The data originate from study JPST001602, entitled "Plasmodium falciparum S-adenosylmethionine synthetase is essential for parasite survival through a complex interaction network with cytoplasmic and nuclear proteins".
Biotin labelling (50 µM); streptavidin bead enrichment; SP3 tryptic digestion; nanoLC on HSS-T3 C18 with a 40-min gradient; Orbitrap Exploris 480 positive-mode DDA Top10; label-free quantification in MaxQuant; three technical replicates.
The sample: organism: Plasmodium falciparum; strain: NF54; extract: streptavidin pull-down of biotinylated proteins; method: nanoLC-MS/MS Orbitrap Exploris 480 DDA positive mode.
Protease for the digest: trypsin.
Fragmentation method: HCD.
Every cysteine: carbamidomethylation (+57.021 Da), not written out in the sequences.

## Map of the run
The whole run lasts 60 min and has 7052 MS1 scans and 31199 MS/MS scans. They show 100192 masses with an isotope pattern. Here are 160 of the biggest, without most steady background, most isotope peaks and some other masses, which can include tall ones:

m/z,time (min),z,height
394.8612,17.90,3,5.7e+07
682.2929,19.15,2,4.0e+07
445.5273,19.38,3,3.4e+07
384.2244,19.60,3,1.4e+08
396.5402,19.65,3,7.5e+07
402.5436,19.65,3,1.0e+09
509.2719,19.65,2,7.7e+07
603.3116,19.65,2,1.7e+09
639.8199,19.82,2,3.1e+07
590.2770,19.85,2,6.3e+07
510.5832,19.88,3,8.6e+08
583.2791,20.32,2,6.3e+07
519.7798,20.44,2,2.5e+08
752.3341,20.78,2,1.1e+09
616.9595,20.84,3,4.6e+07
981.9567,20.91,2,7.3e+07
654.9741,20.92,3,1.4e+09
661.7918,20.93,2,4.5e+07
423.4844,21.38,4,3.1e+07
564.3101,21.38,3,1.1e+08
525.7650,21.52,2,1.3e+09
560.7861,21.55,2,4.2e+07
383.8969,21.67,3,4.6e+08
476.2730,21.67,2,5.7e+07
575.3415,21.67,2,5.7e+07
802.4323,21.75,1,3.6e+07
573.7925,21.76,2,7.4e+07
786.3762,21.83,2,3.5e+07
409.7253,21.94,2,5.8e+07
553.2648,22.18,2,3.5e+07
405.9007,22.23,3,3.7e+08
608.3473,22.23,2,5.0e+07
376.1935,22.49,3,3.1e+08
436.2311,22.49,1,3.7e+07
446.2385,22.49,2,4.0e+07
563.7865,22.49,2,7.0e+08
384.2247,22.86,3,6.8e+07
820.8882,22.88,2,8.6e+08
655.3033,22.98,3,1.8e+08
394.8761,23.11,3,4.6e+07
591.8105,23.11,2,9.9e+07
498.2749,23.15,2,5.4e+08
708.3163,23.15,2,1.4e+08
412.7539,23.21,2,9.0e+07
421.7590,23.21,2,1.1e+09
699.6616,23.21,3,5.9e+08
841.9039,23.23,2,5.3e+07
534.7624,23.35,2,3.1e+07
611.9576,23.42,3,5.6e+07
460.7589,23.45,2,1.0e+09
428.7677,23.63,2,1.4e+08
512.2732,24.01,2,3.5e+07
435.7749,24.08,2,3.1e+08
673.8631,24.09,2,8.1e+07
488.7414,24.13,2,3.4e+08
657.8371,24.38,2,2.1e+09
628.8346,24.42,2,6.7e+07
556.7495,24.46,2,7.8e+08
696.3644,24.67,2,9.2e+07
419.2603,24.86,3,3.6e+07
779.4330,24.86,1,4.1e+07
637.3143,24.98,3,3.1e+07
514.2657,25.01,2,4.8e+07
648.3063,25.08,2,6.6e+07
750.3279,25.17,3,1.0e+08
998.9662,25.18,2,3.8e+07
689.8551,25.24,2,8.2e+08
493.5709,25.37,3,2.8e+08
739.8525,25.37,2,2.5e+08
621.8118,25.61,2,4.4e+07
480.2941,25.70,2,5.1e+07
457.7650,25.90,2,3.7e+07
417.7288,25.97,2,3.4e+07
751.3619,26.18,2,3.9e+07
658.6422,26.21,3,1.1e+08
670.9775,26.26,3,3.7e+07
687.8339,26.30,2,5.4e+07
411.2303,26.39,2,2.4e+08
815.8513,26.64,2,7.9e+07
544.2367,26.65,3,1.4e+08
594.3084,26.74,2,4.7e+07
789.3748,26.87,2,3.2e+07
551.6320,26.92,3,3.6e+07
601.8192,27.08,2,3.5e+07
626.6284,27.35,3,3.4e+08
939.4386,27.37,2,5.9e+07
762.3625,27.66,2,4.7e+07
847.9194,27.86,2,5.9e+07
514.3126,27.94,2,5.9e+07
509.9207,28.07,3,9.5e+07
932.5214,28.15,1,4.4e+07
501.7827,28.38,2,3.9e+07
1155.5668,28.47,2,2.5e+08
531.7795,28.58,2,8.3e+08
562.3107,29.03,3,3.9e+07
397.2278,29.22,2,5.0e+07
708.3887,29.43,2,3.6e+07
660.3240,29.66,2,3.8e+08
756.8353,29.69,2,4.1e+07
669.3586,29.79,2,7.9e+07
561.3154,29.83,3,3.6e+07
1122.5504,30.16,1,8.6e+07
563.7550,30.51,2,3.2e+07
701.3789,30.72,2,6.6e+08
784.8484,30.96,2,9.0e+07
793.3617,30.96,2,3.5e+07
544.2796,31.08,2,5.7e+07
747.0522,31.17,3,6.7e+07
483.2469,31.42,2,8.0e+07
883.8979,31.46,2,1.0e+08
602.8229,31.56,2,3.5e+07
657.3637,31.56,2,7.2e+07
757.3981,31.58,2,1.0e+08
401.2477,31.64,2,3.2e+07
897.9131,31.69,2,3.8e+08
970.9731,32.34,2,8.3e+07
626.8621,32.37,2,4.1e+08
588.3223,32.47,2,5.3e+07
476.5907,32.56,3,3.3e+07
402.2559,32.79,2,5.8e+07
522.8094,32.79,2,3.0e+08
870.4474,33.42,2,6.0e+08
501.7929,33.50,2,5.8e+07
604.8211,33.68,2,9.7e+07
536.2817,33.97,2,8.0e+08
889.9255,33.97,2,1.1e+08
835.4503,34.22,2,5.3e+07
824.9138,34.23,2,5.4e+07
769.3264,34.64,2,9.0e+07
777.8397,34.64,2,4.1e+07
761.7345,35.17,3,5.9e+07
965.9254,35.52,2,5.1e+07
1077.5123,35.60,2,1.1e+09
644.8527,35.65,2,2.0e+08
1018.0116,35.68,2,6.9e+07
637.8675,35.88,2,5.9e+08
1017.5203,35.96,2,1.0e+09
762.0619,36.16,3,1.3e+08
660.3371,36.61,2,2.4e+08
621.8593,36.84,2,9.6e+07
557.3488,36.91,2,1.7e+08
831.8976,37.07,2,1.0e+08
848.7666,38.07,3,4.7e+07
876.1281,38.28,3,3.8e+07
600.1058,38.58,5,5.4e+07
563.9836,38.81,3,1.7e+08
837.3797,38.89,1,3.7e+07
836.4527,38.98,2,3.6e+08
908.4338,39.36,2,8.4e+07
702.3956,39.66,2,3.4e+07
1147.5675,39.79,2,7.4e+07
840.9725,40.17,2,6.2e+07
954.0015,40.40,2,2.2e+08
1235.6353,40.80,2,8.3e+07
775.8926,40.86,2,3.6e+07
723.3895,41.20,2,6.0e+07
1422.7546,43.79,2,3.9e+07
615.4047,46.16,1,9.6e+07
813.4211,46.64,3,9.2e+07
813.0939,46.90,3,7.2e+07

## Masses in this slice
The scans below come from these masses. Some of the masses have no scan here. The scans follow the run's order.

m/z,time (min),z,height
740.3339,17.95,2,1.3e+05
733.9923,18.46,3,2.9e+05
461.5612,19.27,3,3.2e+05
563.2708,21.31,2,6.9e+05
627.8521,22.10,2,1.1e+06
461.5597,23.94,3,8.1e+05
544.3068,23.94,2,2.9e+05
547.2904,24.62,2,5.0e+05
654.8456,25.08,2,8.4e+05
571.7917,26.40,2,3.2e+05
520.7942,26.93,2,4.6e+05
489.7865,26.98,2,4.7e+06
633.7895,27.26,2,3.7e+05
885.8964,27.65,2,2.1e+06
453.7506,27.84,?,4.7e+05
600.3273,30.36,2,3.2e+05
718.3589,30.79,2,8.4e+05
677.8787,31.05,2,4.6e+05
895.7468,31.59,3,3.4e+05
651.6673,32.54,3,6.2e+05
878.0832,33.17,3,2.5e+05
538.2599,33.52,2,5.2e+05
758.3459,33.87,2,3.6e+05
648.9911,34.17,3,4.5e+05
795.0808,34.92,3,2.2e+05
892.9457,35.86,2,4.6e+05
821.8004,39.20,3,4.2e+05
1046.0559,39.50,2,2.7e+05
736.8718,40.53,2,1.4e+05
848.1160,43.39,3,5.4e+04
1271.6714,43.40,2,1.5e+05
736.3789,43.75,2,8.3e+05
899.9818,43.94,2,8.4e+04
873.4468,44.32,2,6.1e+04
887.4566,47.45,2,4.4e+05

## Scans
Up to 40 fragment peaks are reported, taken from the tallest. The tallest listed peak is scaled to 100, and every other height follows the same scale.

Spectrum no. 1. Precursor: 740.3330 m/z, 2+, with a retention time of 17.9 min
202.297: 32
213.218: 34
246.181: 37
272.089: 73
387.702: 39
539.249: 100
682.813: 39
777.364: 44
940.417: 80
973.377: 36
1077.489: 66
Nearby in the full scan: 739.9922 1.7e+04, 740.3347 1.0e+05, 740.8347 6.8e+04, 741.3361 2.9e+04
Sequence: DSSIHYDEEGTVK
Certainty: fairly confident
Labelled peaks: 246.181 -> y_2 | 777.364 -> y_7 | 940.417 -> y_8 | 1077.489 -> y_9 | 539.249 -> y_9++ | 682.813 -> y_12++ | 272.089 -> b_3-H2O

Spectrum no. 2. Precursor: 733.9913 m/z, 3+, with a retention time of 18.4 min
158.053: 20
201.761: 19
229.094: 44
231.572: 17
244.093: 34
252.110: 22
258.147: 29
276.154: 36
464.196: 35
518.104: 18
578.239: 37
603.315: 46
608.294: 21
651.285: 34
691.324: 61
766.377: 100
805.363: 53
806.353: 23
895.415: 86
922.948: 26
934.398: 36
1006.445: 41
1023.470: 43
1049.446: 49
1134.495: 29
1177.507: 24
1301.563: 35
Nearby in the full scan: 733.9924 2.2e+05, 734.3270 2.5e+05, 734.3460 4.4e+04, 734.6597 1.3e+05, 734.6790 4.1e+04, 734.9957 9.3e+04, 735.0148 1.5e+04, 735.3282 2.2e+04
Sequence: YYHNINEDQQEYNNVEK
Certainty: confident
Labelled peaks: 276.154 -> y_2 | 603.315 -> y_5 | 766.377 -> y_6 | 895.415 -> y_7 | 1023.470 -> y_8 | 464.196 -> b_3 | 578.239 -> b_4 | 691.324 -> b_5 | 805.363 -> b_6 | 934.398 -> b_7 | 1049.446 -> b_8 | 1177.507 -> b_9 | 258.147 -> y_2-H2O | 1006.445 -> y_8-NH3 | 1134.495 -> y_9-NH3 | 229.094 -> internal NN | 244.093 -> internal NE | 252.110 -> internal HN

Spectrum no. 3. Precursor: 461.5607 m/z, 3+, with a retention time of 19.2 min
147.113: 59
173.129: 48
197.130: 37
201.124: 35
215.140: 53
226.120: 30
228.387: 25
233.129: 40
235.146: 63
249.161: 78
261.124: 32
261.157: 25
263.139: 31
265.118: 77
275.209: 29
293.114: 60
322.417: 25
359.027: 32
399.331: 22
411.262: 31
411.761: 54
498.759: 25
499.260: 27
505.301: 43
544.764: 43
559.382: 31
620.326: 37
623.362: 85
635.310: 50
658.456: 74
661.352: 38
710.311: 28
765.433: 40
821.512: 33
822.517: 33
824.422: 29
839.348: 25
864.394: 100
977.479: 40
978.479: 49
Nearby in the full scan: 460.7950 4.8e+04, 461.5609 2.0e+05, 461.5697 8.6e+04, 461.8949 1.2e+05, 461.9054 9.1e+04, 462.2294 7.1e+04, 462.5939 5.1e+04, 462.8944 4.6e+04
Sequence: unknown

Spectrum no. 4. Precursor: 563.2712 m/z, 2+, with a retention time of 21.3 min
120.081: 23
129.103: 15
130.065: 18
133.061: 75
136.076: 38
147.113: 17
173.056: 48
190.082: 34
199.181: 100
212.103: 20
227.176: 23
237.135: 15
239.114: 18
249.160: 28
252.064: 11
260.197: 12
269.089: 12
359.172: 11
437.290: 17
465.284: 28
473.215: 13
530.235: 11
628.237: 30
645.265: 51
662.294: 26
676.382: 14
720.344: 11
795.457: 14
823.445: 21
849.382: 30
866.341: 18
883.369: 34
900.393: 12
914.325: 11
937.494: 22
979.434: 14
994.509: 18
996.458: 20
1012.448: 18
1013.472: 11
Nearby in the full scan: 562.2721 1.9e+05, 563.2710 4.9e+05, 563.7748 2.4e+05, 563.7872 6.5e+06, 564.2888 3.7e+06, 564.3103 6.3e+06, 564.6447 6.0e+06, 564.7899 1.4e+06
Sequence: IYELDEDTK
Certainty: confident
Labelled peaks: 147.113 -> y_1 | 720.344 -> y_6 | 849.382 -> y_7 | 1012.448 -> y_8 | 979.434 -> b_8 | 129.103 -> y_1-H2O | 249.160 -> a_2 | 136.076 -> Y immonium

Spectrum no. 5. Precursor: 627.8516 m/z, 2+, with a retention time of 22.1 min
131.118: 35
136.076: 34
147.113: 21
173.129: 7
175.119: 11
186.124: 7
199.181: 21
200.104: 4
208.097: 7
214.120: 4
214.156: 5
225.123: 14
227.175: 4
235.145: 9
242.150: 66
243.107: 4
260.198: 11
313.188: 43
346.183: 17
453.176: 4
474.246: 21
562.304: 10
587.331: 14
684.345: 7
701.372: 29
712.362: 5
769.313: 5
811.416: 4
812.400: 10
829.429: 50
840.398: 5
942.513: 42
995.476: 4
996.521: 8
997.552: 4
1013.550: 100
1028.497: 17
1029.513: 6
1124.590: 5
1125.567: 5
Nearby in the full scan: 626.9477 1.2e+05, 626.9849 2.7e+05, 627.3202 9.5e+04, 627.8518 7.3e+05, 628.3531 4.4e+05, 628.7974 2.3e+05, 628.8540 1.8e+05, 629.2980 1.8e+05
Sequence: LQALQNIQGNR
Certainty: confident
Labelled peaks: 175.119 -> y_1 | 346.183 -> y_3 | 474.246 -> y_4 | 587.331 -> y_5 | 701.372 -> y_6 | 829.429 -> y_7 | 942.513 -> y_8 | 1013.550 -> y_9 | 242.150 -> b_2 | 313.188 -> b_3 | 684.345 -> y_6-NH3 | 812.400 -> y_7-NH3 | 996.521 -> y_9-NH3 | 1124.590 -> y_10-NH3 | 225.123 -> b_2-NH3 | 214.156 -> a_2 | 200.104 -> internal QA | 243.107 -> internal QN

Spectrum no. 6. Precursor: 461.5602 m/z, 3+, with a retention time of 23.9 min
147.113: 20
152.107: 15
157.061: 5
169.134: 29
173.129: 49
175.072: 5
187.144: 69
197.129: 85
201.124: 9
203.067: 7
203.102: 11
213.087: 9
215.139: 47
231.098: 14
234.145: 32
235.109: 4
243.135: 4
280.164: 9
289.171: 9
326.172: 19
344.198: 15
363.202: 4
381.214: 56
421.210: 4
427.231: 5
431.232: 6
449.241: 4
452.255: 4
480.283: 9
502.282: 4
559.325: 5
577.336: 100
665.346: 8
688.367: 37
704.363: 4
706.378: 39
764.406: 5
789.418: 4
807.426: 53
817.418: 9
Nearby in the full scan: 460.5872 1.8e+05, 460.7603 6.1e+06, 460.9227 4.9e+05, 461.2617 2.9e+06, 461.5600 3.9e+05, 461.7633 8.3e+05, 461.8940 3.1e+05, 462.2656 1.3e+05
Sequence: SLSDSEVYHFAK
Certainty: leaning
Labelled peaks: 147.113 -> y_1 | 502.282 -> y_4 | 665.346 -> y_5 | 764.406 -> y_6 | 201.124 -> b_2 | 173.129 -> a_2

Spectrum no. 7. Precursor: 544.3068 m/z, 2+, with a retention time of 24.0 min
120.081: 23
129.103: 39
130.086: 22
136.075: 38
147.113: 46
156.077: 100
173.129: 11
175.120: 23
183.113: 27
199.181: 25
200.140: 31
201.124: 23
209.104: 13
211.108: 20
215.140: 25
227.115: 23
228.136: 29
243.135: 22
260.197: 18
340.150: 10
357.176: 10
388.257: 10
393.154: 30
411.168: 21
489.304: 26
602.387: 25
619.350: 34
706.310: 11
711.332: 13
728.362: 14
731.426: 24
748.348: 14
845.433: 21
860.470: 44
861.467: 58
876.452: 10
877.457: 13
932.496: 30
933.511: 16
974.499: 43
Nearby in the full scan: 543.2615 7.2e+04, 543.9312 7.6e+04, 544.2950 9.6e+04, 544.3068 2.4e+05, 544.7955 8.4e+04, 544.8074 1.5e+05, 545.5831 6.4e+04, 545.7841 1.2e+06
Sequence: LNEELTQLK
Certainty: confident
Labelled peaks: 147.113 -> y_1 | 260.197 -> y_2 | 388.257 -> y_3 | 489.304 -> y_4 | 602.387 -> y_5 | 731.426 -> y_6 | 860.470 -> y_7 | 974.499 -> y_8 | 228.136 -> b_2 | 357.176 -> b_3 | 129.103 -> y_1-H2O | 130.086 -> y_1-NH3 | 211.108 -> b_2-NH3 | 340.150 -> b_3-NH3 | 200.140 -> a_2

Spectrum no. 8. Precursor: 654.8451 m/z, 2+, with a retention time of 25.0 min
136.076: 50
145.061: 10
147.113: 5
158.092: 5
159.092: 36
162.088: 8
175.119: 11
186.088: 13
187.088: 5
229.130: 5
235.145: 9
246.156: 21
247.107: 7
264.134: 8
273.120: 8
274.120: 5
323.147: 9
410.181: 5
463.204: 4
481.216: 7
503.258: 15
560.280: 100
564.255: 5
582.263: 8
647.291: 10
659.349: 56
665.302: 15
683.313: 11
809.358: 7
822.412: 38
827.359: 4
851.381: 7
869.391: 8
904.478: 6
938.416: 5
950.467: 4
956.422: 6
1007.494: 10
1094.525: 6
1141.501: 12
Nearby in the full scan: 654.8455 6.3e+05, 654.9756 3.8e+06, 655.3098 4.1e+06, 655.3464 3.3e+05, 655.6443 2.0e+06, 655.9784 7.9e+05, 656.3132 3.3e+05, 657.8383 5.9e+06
Sequence: QYINNDTSILK
Certainty: tentative
Labelled peaks: 147.113 -> y_1 | 904.478 -> y_8 | 659.349 -> y_6-NH3 | 274.120 -> b_2-H2O | 264.134 -> a_2 | 136.076 -> Y immonium
Probably mixed in: NAHSATTWSGQYVGGAEAR [z=3] - 175.119 -> y_1 | 186.088 -> b_2 | 246.156 -> y_2 | 323.147 -> b_3 | 410.181 -> b_4 | 481.216 -> b_5 | 503.258 -> y_5 | 560.280 -> y_6 | 582.263 -> b_6 | 683.313 -> b_7 | 822.412 -> y_8 | 869.391 -> b_8 | 950.467 -> y_9 | 956.422 -> b_9 | 1007.494 -> y_10 | 1094.525 -> y_11 | 1141.501 -> b_11

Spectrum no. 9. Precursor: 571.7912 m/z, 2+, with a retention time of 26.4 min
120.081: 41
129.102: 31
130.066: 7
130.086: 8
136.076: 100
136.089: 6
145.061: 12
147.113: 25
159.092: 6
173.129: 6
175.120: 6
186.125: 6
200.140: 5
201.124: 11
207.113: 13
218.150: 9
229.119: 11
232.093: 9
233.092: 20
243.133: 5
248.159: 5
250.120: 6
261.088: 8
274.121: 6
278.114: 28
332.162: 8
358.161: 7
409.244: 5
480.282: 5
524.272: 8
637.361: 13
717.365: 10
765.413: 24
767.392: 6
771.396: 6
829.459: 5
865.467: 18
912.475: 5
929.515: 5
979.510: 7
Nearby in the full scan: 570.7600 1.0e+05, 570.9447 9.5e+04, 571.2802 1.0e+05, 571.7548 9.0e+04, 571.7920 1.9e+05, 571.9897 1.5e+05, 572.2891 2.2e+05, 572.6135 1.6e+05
Sequence: YNVEIDYVK
Certainty: confident
Labelled peaks: 147.113 -> y_1 | 409.244 -> y_3 | 524.272 -> y_4 | 637.361 -> y_5 | 865.467 -> y_7 | 979.510 -> y_8 | 278.114 -> b_2 | 129.102 -> y_1-H2O | 130.086 -> y_1-NH3 | 261.088 -> b_2-NH3 | 250.120 -> a_2 | 201.124 -> internal VE-CO | 229.119 -> internal VE | 243.133 -> internal EI | 358.161 -> internal EID | 136.076 -> Y immonium

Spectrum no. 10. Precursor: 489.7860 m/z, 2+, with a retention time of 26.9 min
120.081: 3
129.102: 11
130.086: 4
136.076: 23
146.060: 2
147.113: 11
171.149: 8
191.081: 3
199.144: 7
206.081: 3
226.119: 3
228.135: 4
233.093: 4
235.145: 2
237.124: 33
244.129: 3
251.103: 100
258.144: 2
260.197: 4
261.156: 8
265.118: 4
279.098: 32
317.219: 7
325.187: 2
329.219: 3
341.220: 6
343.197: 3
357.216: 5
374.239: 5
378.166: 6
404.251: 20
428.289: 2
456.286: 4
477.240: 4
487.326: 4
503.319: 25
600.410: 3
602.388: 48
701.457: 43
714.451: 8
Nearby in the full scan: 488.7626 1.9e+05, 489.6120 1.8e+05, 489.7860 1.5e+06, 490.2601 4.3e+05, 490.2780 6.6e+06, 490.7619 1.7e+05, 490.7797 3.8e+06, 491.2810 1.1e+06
Sequence: TYNLLINK
Certainty: confident
Labelled peaks: 147.113 -> y_1 | 261.156 -> y_2 | 374.239 -> y_3 | 487.326 -> y_4 | 600.410 -> y_5 | 714.451 -> y_6 | 265.118 -> b_2 | 129.102 -> y_1-H2O | 130.086 -> y_1-NH3 | 244.129 -> y_2-NH3 | 357.216 -> y_3-NH3 | 237.124 -> a_2 | 341.220 -> internal NLL | 136.076 -> Y immonium

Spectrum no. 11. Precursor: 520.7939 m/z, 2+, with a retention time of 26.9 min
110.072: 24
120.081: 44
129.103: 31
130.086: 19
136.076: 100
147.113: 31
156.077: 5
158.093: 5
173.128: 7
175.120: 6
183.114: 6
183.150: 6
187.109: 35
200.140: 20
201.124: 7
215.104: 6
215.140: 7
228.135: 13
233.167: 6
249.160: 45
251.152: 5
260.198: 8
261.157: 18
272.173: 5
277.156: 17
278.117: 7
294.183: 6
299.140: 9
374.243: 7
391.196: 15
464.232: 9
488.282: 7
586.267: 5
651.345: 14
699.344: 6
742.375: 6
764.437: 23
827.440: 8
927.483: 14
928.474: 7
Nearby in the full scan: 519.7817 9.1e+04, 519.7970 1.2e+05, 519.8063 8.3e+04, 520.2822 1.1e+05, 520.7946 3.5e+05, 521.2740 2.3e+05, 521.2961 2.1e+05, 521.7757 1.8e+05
Sequence: IYLYNINK
Certainty: confident
Labelled peaks: 147.113 -> y_1 | 261.157 -> y_2 | 374.243 -> y_3 | 488.282 -> y_4 | 651.345 -> y_5 | 764.437 -> y_6 | 927.483 -> y_7 | 277.156 -> b_2 | 129.103 -> y_1-H2O | 130.086 -> y_1-NH3 | 249.160 -> a_2 | 200.140 -> internal NI-CO | 228.135 -> internal NI | 278.117 -> internal YN | 136.076 -> Y immonium

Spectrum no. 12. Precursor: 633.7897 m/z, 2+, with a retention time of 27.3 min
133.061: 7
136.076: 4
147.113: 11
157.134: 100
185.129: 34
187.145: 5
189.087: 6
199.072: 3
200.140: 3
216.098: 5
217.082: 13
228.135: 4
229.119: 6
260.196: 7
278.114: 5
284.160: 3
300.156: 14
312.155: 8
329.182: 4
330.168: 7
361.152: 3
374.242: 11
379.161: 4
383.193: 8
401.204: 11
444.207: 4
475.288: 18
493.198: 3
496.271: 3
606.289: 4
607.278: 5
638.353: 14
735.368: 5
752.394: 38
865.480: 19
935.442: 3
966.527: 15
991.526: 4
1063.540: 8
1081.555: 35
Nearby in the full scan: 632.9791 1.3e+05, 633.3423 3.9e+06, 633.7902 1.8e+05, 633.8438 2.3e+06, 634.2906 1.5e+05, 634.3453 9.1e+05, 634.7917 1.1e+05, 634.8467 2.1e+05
Sequence: DCPDLENLYK
Certainty: doubtful
Labelled peaks: 147.113 -> y_1 | 991.526 -> y_8 | 136.076 -> Y immonium

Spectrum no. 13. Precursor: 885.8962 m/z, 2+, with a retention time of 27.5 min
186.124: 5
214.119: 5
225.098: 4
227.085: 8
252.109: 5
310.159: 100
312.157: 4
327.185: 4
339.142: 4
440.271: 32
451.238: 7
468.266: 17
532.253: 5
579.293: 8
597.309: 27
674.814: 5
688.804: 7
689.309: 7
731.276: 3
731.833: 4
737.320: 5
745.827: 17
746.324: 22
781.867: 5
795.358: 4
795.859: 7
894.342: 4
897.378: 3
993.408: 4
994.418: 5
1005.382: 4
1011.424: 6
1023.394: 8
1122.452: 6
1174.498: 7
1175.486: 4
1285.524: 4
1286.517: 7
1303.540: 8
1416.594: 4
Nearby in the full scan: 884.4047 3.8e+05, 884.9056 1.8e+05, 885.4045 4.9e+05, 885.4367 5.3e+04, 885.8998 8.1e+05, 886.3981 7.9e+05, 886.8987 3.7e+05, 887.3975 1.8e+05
Sequence: NFRNSRNTTCPDCK as its M+1 isotope
Certainty: doubtful
Labelled peaks: 532.253 -> b_4 | 674.814 -> b_11++ | 745.827 -> y_12-H2O++ | 746.324 -> y_12-NH3++

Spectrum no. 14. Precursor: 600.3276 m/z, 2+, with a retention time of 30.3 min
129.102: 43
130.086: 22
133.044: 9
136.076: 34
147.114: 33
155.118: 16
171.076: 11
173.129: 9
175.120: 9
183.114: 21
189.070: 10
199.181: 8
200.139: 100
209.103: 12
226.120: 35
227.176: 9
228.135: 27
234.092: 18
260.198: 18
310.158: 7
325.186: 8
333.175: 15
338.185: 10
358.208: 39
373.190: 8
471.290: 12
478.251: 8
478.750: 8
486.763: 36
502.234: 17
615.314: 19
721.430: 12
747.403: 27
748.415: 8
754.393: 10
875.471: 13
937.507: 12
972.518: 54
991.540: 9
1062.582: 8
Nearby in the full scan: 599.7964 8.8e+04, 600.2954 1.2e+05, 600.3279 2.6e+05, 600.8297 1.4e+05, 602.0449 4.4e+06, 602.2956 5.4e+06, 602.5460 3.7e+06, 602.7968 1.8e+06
Sequence: NLPQFELPNK
Certainty: confident
Labelled peaks: 147.114 -> y_1 | 358.208 -> y_3 | 471.290 -> y_4 | 747.403 -> y_6 | 875.471 -> y_7 | 972.518 -> y_8 | 486.763 -> y_8++ | 228.135 -> b_2 | 325.186 -> b_3 | 129.102 -> y_1-H2O | 130.086 -> y_1-NH3 | 478.251 -> y_8-NH3++ | 200.139 -> a_2 | 226.120 -> internal PQ | 373.190 -> internal PQF | 502.234 -> internal PQFE | 615.314 -> internal PQFEL | 478.750 -> y_8-NH3++ M+1

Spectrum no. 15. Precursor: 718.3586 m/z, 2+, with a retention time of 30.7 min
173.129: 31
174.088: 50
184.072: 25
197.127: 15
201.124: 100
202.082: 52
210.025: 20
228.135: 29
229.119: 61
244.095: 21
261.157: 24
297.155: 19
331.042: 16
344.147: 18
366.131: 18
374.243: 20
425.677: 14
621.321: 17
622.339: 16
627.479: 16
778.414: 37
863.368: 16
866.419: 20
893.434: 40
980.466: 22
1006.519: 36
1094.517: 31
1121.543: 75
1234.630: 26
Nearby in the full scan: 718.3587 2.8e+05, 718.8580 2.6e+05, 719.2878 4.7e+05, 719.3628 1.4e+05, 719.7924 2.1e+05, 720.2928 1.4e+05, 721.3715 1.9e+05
Sequence: NSIDLDFDQQIK
Certainty: fairly confident
Labelled peaks: 778.414 -> y_6 | 893.434 -> y_7 | 1006.519 -> y_8 | 1121.543 -> y_9 | 1234.630 -> y_10 | 202.082 -> b_2 | 184.072 -> b_2-H2O | 297.155 -> b_3-H2O | 174.088 -> a_2 | 173.129 -> internal SI-CO | 201.124 -> internal SI | 229.119 -> internal ID | 244.095 -> internal DQ | 344.147 -> internal DLD

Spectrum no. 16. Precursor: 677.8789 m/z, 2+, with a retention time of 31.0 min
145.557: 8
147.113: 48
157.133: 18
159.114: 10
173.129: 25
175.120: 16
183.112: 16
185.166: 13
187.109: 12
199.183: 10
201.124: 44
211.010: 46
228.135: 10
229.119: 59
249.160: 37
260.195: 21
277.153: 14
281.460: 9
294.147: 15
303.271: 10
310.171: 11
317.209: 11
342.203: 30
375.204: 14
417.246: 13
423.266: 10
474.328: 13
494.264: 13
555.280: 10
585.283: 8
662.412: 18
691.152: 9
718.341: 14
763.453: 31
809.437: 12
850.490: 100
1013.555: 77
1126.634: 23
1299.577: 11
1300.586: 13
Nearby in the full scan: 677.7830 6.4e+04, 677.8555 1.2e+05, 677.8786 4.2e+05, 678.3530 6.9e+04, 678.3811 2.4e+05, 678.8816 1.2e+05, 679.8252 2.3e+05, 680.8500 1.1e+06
Sequence: LDIYSTSTTIIK
Certainty: confident
Labelled peaks: 147.113 -> y_1 | 260.195 -> y_2 | 474.328 -> y_4 | 662.412 -> y_6 | 763.453 -> y_7 | 850.490 -> y_8 | 1013.555 -> y_9 | 1126.634 -> y_10 | 229.119 -> b_2 | 342.203 -> b_3 | 201.124 -> a_2 | 249.160 -> internal IY-CO | 277.153 -> internal IY

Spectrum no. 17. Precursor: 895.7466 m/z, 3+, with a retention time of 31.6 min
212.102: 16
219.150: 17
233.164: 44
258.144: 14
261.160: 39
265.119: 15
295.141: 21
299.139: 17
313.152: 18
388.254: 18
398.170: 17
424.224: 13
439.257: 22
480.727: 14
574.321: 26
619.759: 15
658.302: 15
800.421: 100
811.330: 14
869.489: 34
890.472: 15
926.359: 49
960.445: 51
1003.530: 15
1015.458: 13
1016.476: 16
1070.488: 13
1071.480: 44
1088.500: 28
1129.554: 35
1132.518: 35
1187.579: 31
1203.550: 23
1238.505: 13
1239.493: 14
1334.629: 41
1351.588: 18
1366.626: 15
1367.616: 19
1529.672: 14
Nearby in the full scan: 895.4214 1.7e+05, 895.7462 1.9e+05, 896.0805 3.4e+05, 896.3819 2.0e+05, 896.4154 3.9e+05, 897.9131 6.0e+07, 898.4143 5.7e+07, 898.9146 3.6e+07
Sequence: SKDYDAMDPNTLFVQCPEGELQK
Certainty: fairly confident
Labelled peaks: 388.254 -> y_3 | 574.321 -> y_5 | 800.421 -> y_7 | 960.445 -> y_8 | 480.727 -> y_8++ | 1088.500 -> y_9 | 1187.579 -> y_10 | 1334.629 -> y_11 | 811.330 -> b_7 | 926.359 -> b_8 | 1238.505 -> b_11 | 619.759 -> b_11++ | 1351.588 -> b_12 | 258.144 -> y_2-NH3 | 1070.488 -> y_9-H2O | 1071.480 -> y_9-NH3 | 313.152 -> b_3-H2O | 212.102 -> internal PN
Probably mixed in: FIYYASGDSYEYLAK [z=2] - 261.160 -> b_2 | 424.224 -> b_3 | 1132.518 -> y_10 | 1203.550 -> y_11 | 1366.626 -> y_12

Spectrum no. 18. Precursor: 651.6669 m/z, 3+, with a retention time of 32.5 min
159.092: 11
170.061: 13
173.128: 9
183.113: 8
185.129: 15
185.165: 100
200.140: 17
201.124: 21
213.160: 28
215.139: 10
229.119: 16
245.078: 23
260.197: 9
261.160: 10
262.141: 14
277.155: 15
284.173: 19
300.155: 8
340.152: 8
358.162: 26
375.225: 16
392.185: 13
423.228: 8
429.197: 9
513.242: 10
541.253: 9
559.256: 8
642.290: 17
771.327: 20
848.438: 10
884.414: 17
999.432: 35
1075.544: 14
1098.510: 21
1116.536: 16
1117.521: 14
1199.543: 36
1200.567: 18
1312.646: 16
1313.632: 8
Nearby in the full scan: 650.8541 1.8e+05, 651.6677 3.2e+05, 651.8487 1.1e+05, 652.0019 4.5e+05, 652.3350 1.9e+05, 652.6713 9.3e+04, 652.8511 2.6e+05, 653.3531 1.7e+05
Sequence: VIEDIALTVDIEENDHK
Certainty: confident
Labelled peaks: 284.173 -> y_2 | 513.242 -> y_4 | 642.290 -> y_5 | 771.327 -> y_6 | 884.414 -> y_7 | 999.432 -> y_8 | 1098.510 -> y_9 | 1199.543 -> y_10 | 1312.646 -> y_11 | 213.160 -> b_2 | 541.253 -> y_9-NH3++ | 185.165 -> a_2 | 173.128 -> internal TV-CO | 183.113 -> internal TV-H2O | 185.129 -> internal IA | 201.124 -> internal TV | 215.139 -> internal LT | 229.119 -> internal DI | 245.078 -> internal ED | 300.155 -> internal DIA | 340.152 -> internal IED-H2O | 358.162 -> internal IED | 429.197 -> internal EDIA

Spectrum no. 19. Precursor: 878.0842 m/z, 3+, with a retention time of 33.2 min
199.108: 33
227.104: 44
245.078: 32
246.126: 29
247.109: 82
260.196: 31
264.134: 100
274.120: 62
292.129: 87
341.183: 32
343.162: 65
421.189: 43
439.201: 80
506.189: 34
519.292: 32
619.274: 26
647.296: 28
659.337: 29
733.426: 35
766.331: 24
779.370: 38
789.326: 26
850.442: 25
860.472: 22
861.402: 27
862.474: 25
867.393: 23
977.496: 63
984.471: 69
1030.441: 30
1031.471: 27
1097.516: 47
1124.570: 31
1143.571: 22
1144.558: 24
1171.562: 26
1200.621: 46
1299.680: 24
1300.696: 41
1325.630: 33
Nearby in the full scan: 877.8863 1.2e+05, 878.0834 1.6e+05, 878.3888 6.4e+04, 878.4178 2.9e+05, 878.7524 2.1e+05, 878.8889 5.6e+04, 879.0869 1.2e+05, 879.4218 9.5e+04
Sequence: QYFPEPDKNSTSNFDETLCVLK
Certainty: fairly confident
Labelled peaks: 260.196 -> y_2 | 519.292 -> y_4 | 733.426 -> y_6 | 862.474 -> y_7 | 977.496 -> y_8 | 1124.570 -> y_9 | 1325.630 -> y_11 | 984.471 -> y_17++ | 1097.516 -> y_19++ | 292.129 -> b_2 | 439.201 -> b_3 | 274.120 -> b_2-H2O | 421.189 -> b_3-H2O | 264.134 -> a_2 | 199.108 -> internal PE-CO | 227.104 -> internal PE | 245.078 -> internal DE | 341.183 -> internal PDK | 506.189 -> internal NFDE

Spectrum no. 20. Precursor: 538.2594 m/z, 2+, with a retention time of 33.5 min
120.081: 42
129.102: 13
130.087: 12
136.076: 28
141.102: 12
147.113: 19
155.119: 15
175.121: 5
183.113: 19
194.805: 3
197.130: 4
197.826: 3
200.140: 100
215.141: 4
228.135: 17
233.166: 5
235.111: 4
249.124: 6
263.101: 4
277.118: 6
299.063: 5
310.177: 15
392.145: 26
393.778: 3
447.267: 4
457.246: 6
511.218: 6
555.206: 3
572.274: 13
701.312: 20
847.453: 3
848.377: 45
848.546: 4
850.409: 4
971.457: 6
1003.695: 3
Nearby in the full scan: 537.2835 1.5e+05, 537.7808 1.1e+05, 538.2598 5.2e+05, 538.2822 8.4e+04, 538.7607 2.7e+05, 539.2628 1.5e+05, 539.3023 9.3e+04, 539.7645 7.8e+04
Sequence: NIFEDFYK
Certainty: confident
Labelled peaks: 147.113 -> y_1 | 310.177 -> y_2 | 457.246 -> y_3 | 572.274 -> y_4 | 701.312 -> y_5 | 228.135 -> b_2 | 129.102 -> y_1-H2O | 130.087 -> y_1-NH3 | 200.140 -> a_2 | 249.124 -> internal FE-CO | 263.101 -> internal DF | 277.118 -> internal FE | 392.145 -> internal FED | 555.206 -> internal EDFY | 120.081 -> F immonium | 136.076 -> Y immonium

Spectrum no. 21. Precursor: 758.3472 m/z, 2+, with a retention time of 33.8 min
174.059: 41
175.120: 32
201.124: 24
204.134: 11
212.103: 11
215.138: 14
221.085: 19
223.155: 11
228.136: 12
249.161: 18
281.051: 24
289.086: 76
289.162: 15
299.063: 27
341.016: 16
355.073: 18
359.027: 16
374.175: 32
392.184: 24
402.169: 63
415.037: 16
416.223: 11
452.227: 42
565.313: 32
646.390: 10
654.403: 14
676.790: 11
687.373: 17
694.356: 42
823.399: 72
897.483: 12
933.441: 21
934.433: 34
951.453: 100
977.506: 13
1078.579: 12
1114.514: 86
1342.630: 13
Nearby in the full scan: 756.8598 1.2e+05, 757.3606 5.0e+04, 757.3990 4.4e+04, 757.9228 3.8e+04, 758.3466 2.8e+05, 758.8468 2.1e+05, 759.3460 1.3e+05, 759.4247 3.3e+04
Sequence: (ac)-MDLYQEEIYNR
Certainty: confident
Labelled peaks: 175.120 -> y_1 | 289.162 -> y_2 | 452.227 -> y_3 | 565.313 -> y_4 | 694.356 -> y_5 | 823.399 -> y_6 | 951.453 -> y_7 | 1114.514 -> y_8 | 1342.630 -> y_10 | 174.059 -> b_1 | 289.086 -> b_2 | 402.169 -> b_3 | 933.441 -> y_7-H2O | 934.433 -> y_7-NH3 | 374.175 -> a_3 | 392.184 -> internal DLY

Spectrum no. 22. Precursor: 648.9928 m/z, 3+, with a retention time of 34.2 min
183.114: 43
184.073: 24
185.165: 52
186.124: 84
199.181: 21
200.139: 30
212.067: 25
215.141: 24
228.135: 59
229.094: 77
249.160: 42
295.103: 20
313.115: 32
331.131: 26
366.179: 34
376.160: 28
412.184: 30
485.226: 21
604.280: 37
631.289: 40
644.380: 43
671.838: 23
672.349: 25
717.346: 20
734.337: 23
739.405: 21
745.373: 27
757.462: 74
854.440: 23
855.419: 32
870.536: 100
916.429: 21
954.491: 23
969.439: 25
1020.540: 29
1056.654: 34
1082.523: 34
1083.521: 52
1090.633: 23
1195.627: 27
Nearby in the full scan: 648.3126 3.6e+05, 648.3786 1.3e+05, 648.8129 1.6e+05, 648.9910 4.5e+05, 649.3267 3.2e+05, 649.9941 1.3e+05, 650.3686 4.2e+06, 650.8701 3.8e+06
Sequence: INNNFFLLDHLNDNNK
Certainty: confident
Labelled peaks: 604.280 -> y_5 | 717.346 -> y_6 | 969.439 -> y_8 | 485.226 -> y_8++ | 1082.523 -> y_9 | 1195.627 -> y_10 | 671.838 -> y_11++ | 745.373 -> y_12++ | 916.429 -> y_15++ | 228.135 -> b_2 | 200.139 -> a_2 | 366.179 -> internal LDH | 376.160 -> internal NNF

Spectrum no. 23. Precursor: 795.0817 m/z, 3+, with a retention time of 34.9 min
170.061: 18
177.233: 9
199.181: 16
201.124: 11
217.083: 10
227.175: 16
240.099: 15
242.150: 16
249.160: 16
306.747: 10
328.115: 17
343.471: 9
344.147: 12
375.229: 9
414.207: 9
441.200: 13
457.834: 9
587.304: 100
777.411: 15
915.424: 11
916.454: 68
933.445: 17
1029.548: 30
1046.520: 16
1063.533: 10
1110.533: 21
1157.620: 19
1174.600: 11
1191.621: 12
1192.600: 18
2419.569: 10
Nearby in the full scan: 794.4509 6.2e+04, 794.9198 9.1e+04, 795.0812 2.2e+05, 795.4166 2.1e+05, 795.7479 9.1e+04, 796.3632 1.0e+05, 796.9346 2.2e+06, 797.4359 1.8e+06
Sequence: QQLIAHN(deam)GSIQYISEIPDDLK
Certainty: fairly confident
Labelled peaks: 375.229 -> y_3 | 587.304 -> y_5 | 916.454 -> y_8 | 1029.548 -> y_9 | 1192.600 -> y_10 | 1063.533 -> b_10 | 1191.621 -> b_11 | 240.099 -> b_2-NH3 | 933.445 -> b_9-NH3 | 1046.520 -> b_10-NH3 | 1174.600 -> b_11-NH3 | 1110.533 -> b_20-NH3++ | 199.181 -> internal LI-CO | 201.124 -> internal SI | 217.083 -> internal SE | 227.175 -> internal LI | 242.150 -> internal QL | 328.115 -> internal PDD | 344.147 -> internal DDL | 441.200 -> internal IPDD

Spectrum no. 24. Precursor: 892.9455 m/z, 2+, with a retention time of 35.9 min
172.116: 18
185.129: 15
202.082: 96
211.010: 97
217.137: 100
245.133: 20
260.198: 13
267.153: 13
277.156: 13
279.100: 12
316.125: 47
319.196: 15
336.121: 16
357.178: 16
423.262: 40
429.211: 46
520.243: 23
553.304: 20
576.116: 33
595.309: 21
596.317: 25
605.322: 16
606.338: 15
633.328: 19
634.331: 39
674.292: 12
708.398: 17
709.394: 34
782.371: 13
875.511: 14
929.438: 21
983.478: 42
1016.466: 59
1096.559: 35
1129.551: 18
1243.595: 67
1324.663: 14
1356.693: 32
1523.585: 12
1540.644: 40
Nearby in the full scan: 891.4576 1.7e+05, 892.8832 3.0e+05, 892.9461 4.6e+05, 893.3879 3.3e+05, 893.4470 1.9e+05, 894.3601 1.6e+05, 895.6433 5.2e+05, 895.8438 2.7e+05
Sequence: NSNLINLSFNDSFATK
Certainty: confident
Labelled peaks: 319.196 -> y_3 | 553.304 -> y_5 | 782.371 -> y_7 | 929.438 -> y_8 | 1016.466 -> y_9 | 1129.551 -> y_10 | 1243.595 -> y_11 | 1356.693 -> y_12 | 202.082 -> b_2 | 316.125 -> b_3 | 429.211 -> b_4

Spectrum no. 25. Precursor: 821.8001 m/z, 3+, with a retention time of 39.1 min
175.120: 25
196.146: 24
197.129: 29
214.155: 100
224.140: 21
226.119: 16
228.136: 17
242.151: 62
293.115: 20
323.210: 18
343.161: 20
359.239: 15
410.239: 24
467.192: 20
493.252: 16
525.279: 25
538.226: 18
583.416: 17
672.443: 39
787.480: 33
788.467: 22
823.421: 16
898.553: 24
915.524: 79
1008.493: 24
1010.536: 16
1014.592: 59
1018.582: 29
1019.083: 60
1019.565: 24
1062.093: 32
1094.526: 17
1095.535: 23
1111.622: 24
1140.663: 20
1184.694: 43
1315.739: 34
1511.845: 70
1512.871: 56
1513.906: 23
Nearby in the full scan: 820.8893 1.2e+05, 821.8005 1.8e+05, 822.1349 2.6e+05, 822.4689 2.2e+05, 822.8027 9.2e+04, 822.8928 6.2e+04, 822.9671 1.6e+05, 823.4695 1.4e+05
Sequence: QIVSPQGNKPVMGIVQDSLLAIR
Certainty: confident
Labelled peaks: 175.120 -> y_1 | 359.239 -> y_3 | 672.443 -> y_6 | 787.480 -> y_7 | 915.524 -> y_8 | 1014.592 -> y_9 | 1184.694 -> y_11 | 1315.739 -> y_12 | 1511.845 -> y_14 | 1018.582 -> y_19++ | 1062.093 -> y_20++ | 1111.622 -> y_21++ | 242.151 -> b_2 | 224.140 -> b_2-H2O | 323.210 -> b_3-H2O | 410.239 -> b_4-H2O | 214.155 -> a_2 | 197.129 -> internal PV | 226.119 -> internal PQ | 228.136 -> internal VQ | 343.161 -> internal VQD | 525.279 -> internal PQGNK | 1019.083 -> y_19++ M+1

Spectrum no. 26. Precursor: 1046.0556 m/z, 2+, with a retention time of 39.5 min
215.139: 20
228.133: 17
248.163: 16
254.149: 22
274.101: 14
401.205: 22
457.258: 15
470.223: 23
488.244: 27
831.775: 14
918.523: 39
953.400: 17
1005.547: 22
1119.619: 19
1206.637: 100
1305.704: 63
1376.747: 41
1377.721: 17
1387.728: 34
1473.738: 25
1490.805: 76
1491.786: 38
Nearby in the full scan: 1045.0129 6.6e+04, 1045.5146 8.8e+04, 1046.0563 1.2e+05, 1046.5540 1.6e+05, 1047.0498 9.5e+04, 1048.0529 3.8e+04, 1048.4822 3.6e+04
Sequence: ITGESINAVSNSPFLEALTK
Certainty: confident
Labelled peaks: 248.163 -> y_2 | 918.523 -> y_8 | 1005.547 -> y_9 | 1119.619 -> y_10 | 1206.637 -> y_11 | 1305.704 -> y_12 | 1376.747 -> y_13 | 1490.805 -> y_14 | 215.139 -> b_2 | 401.205 -> b_4 | 488.244 -> b_5 | 1473.738 -> y_14-NH3 | 254.149 -> b_3-H2O | 470.223 -> b_5-H2O | 228.133 -> internal IN

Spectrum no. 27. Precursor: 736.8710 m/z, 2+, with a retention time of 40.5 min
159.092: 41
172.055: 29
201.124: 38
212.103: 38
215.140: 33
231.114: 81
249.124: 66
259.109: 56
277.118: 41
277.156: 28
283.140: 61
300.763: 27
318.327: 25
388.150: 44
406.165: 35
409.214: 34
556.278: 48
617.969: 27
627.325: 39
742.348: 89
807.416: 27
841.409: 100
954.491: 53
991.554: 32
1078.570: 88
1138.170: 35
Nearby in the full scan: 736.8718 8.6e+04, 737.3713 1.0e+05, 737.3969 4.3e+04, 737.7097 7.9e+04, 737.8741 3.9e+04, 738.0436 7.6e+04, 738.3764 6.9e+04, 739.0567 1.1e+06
Sequence: EFEIIVN(deam)AFFDK
Certainty: confident
Labelled peaks: 409.214 -> y_3 | 556.278 -> y_4 | 627.325 -> y_5 | 742.348 -> y_6 | 841.409 -> y_7 | 954.491 -> y_8 | 277.118 -> b_2 | 406.165 -> b_3 | 259.109 -> b_2-H2O | 388.150 -> b_3-H2O | 249.124 -> a_2

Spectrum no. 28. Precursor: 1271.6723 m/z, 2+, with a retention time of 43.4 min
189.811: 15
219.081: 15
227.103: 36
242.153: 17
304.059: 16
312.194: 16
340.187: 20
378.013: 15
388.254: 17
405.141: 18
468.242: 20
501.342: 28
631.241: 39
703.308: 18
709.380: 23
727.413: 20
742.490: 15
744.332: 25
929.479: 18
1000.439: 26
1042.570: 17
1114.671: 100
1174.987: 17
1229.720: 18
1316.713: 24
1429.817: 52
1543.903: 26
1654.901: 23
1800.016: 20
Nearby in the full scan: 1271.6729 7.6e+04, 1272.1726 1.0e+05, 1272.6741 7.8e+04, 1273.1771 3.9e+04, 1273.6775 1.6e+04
Sequence: SMADPEIQQIISDPQFQIILQK
Certainty: confident
Labelled peaks: 388.254 -> y_3 | 501.342 -> y_4 | 742.490 -> y_6 | 1114.671 -> y_9 | 1316.713 -> y_11 | 1429.817 -> y_12 | 219.081 -> b_2 | 405.141 -> b_4 | 631.241 -> b_6 | 744.332 -> b_7 | 1000.439 -> b_9 | 227.103 -> internal PE | 242.153 -> internal IQ | 340.187 -> internal PEI | 727.413 -> internal PQFQII

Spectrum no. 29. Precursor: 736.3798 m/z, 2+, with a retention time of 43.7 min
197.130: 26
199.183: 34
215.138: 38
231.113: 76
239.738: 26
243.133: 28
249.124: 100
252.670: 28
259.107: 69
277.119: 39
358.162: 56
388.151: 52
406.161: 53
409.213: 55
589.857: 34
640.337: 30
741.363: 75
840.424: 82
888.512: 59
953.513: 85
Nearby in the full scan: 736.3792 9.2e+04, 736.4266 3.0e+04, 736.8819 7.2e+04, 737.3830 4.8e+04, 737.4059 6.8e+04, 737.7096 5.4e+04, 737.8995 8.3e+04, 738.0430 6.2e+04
Compared with scan 27, the neutral mass is about 0.98 Da lighter. The peaks in common include scan 27's b_2, b_3 and y_3. Moved by the same mass: scan 27's y_6 to 741.363, y_7 to 840.424, y_8 to 953.513.
Sequence: EFEIIVNAFFDK
Certainty: confident
Labelled peaks: 409.213 -> y_3 | 741.363 -> y_6 | 840.424 -> y_7 | 953.513 -> y_8 | 277.119 -> b_2 | 406.161 -> b_3 | 259.107 -> b_2-H2O | 388.151 -> b_3-H2O | 249.124 -> a_2 | 215.138 -> internal EI-CO | 243.133 -> internal EI

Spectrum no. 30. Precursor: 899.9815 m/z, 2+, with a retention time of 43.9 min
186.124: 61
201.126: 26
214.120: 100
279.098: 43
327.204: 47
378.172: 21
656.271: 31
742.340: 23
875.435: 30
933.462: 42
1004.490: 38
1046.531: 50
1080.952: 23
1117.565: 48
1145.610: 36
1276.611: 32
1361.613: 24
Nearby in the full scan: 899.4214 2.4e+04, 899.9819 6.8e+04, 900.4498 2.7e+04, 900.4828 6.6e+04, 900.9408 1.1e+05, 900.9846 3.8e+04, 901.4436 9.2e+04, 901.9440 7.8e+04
Sequence: NVILNQLEADLNDLSK
Certainty: fairly confident
Labelled peaks: 875.435 -> y_8 | 1004.490 -> y_9 | 1117.565 -> y_10 | 214.120 -> b_2 | 327.204 -> b_3 | 186.124 -> a_2 | 201.126 -> internal LS

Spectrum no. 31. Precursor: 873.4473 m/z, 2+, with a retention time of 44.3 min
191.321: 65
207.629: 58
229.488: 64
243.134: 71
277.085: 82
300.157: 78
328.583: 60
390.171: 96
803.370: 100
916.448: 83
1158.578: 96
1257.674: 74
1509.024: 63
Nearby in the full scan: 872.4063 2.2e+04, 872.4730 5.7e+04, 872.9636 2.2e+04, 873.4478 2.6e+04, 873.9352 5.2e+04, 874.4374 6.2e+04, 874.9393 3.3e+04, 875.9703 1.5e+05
Sequence: M(ox)EIVVELLMGDIPDR
Certainty: fairly confident
Labelled peaks: 803.370 -> y_7 | 916.448 -> y_8 | 1158.578 -> y_10 | 1257.674 -> y_11 | 277.085 -> b_2 | 390.171 -> b_3 | 243.134 -> internal EI

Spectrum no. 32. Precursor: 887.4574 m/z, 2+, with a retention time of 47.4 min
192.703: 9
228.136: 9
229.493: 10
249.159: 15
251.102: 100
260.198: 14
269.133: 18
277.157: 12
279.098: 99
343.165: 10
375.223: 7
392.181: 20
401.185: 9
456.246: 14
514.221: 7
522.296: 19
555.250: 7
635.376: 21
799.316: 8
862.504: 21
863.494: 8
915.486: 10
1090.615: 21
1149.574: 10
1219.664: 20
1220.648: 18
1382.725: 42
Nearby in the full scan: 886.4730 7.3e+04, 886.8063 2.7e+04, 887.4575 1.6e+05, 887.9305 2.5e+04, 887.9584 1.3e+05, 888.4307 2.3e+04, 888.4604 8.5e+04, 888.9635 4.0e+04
Sequence: DYIYEDINILFDLK
Certainty: confident
Labelled peaks: 260.198 -> y_2 | 375.223 -> y_3 | 522.296 -> y_4 | 635.376 -> y_5 | 862.504 -> y_7 | 1090.615 -> y_9 | 1219.664 -> y_10 | 1382.725 -> y_11 | 279.098 -> b_2 | 392.181 -> b_3 | 555.250 -> b_4 | 799.316 -> b_6 | 251.102 -> a_2 | 228.136 -> internal IN | 249.159 -> internal YI-CO | 277.157 -> internal YI | 456.246 -> internal DINI

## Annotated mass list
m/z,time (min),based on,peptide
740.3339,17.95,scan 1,DSSIHYDEEGTVK
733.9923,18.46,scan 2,YYHNINEDQQEYNNVEK
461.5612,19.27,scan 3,unlabelled
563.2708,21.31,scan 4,IYELDEDTK
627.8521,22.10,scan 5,LQALQNIQGNR
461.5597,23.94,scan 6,SLSDSEVYHFAK (uncertain)
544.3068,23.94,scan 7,LNEELTQLK
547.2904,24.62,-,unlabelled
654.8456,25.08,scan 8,QYINNDTSILK (uncertain)
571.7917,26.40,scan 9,YNVEIDYVK
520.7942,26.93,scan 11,IYLYNINK
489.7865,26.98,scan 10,TYNLLINK
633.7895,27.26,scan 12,DCPDLENLYK (only a guess)
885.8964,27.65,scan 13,NFRNSRNTTCPDCK as its M+1 isotope (only a guess)
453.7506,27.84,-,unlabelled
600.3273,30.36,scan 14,NLPQFELPNK
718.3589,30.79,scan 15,NSIDLDFDQQIK
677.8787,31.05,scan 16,LDIYSTSTTIIK
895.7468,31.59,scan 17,SKDYDAMDPNTLFVQCPEGELQK
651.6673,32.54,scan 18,VIEDIALTVDIEENDHK
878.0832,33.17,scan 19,QYFPEPDKNSTSNFDETLCVLK
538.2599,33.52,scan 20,NIFEDFYK
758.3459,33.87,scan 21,(ac)-MDLYQEEIYNR
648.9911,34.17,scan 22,INNNFFLLDHLNDNNK
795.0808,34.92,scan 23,QQLIAHN(deam)GSIQYISEIPDDLK
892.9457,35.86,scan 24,NSNLINLSFNDSFATK
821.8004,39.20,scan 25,QIVSPQGNKPVMGIVQDSLLAIR
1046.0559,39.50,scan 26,ITGESINAVSNSPFLEALTK
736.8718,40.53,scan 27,EFEIIVN(deam)AFFDK
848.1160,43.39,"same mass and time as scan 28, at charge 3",SMADPEIQQIISDPQFQIILQK
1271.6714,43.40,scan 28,SMADPEIQQIISDPQFQIILQK
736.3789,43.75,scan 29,EFEIIVNAFFDK
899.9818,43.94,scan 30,NVILNQLEADLNDLSK
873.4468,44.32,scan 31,M(ox)EIVVELLMGDIPDR
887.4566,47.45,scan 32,DYIYEDINILFDLK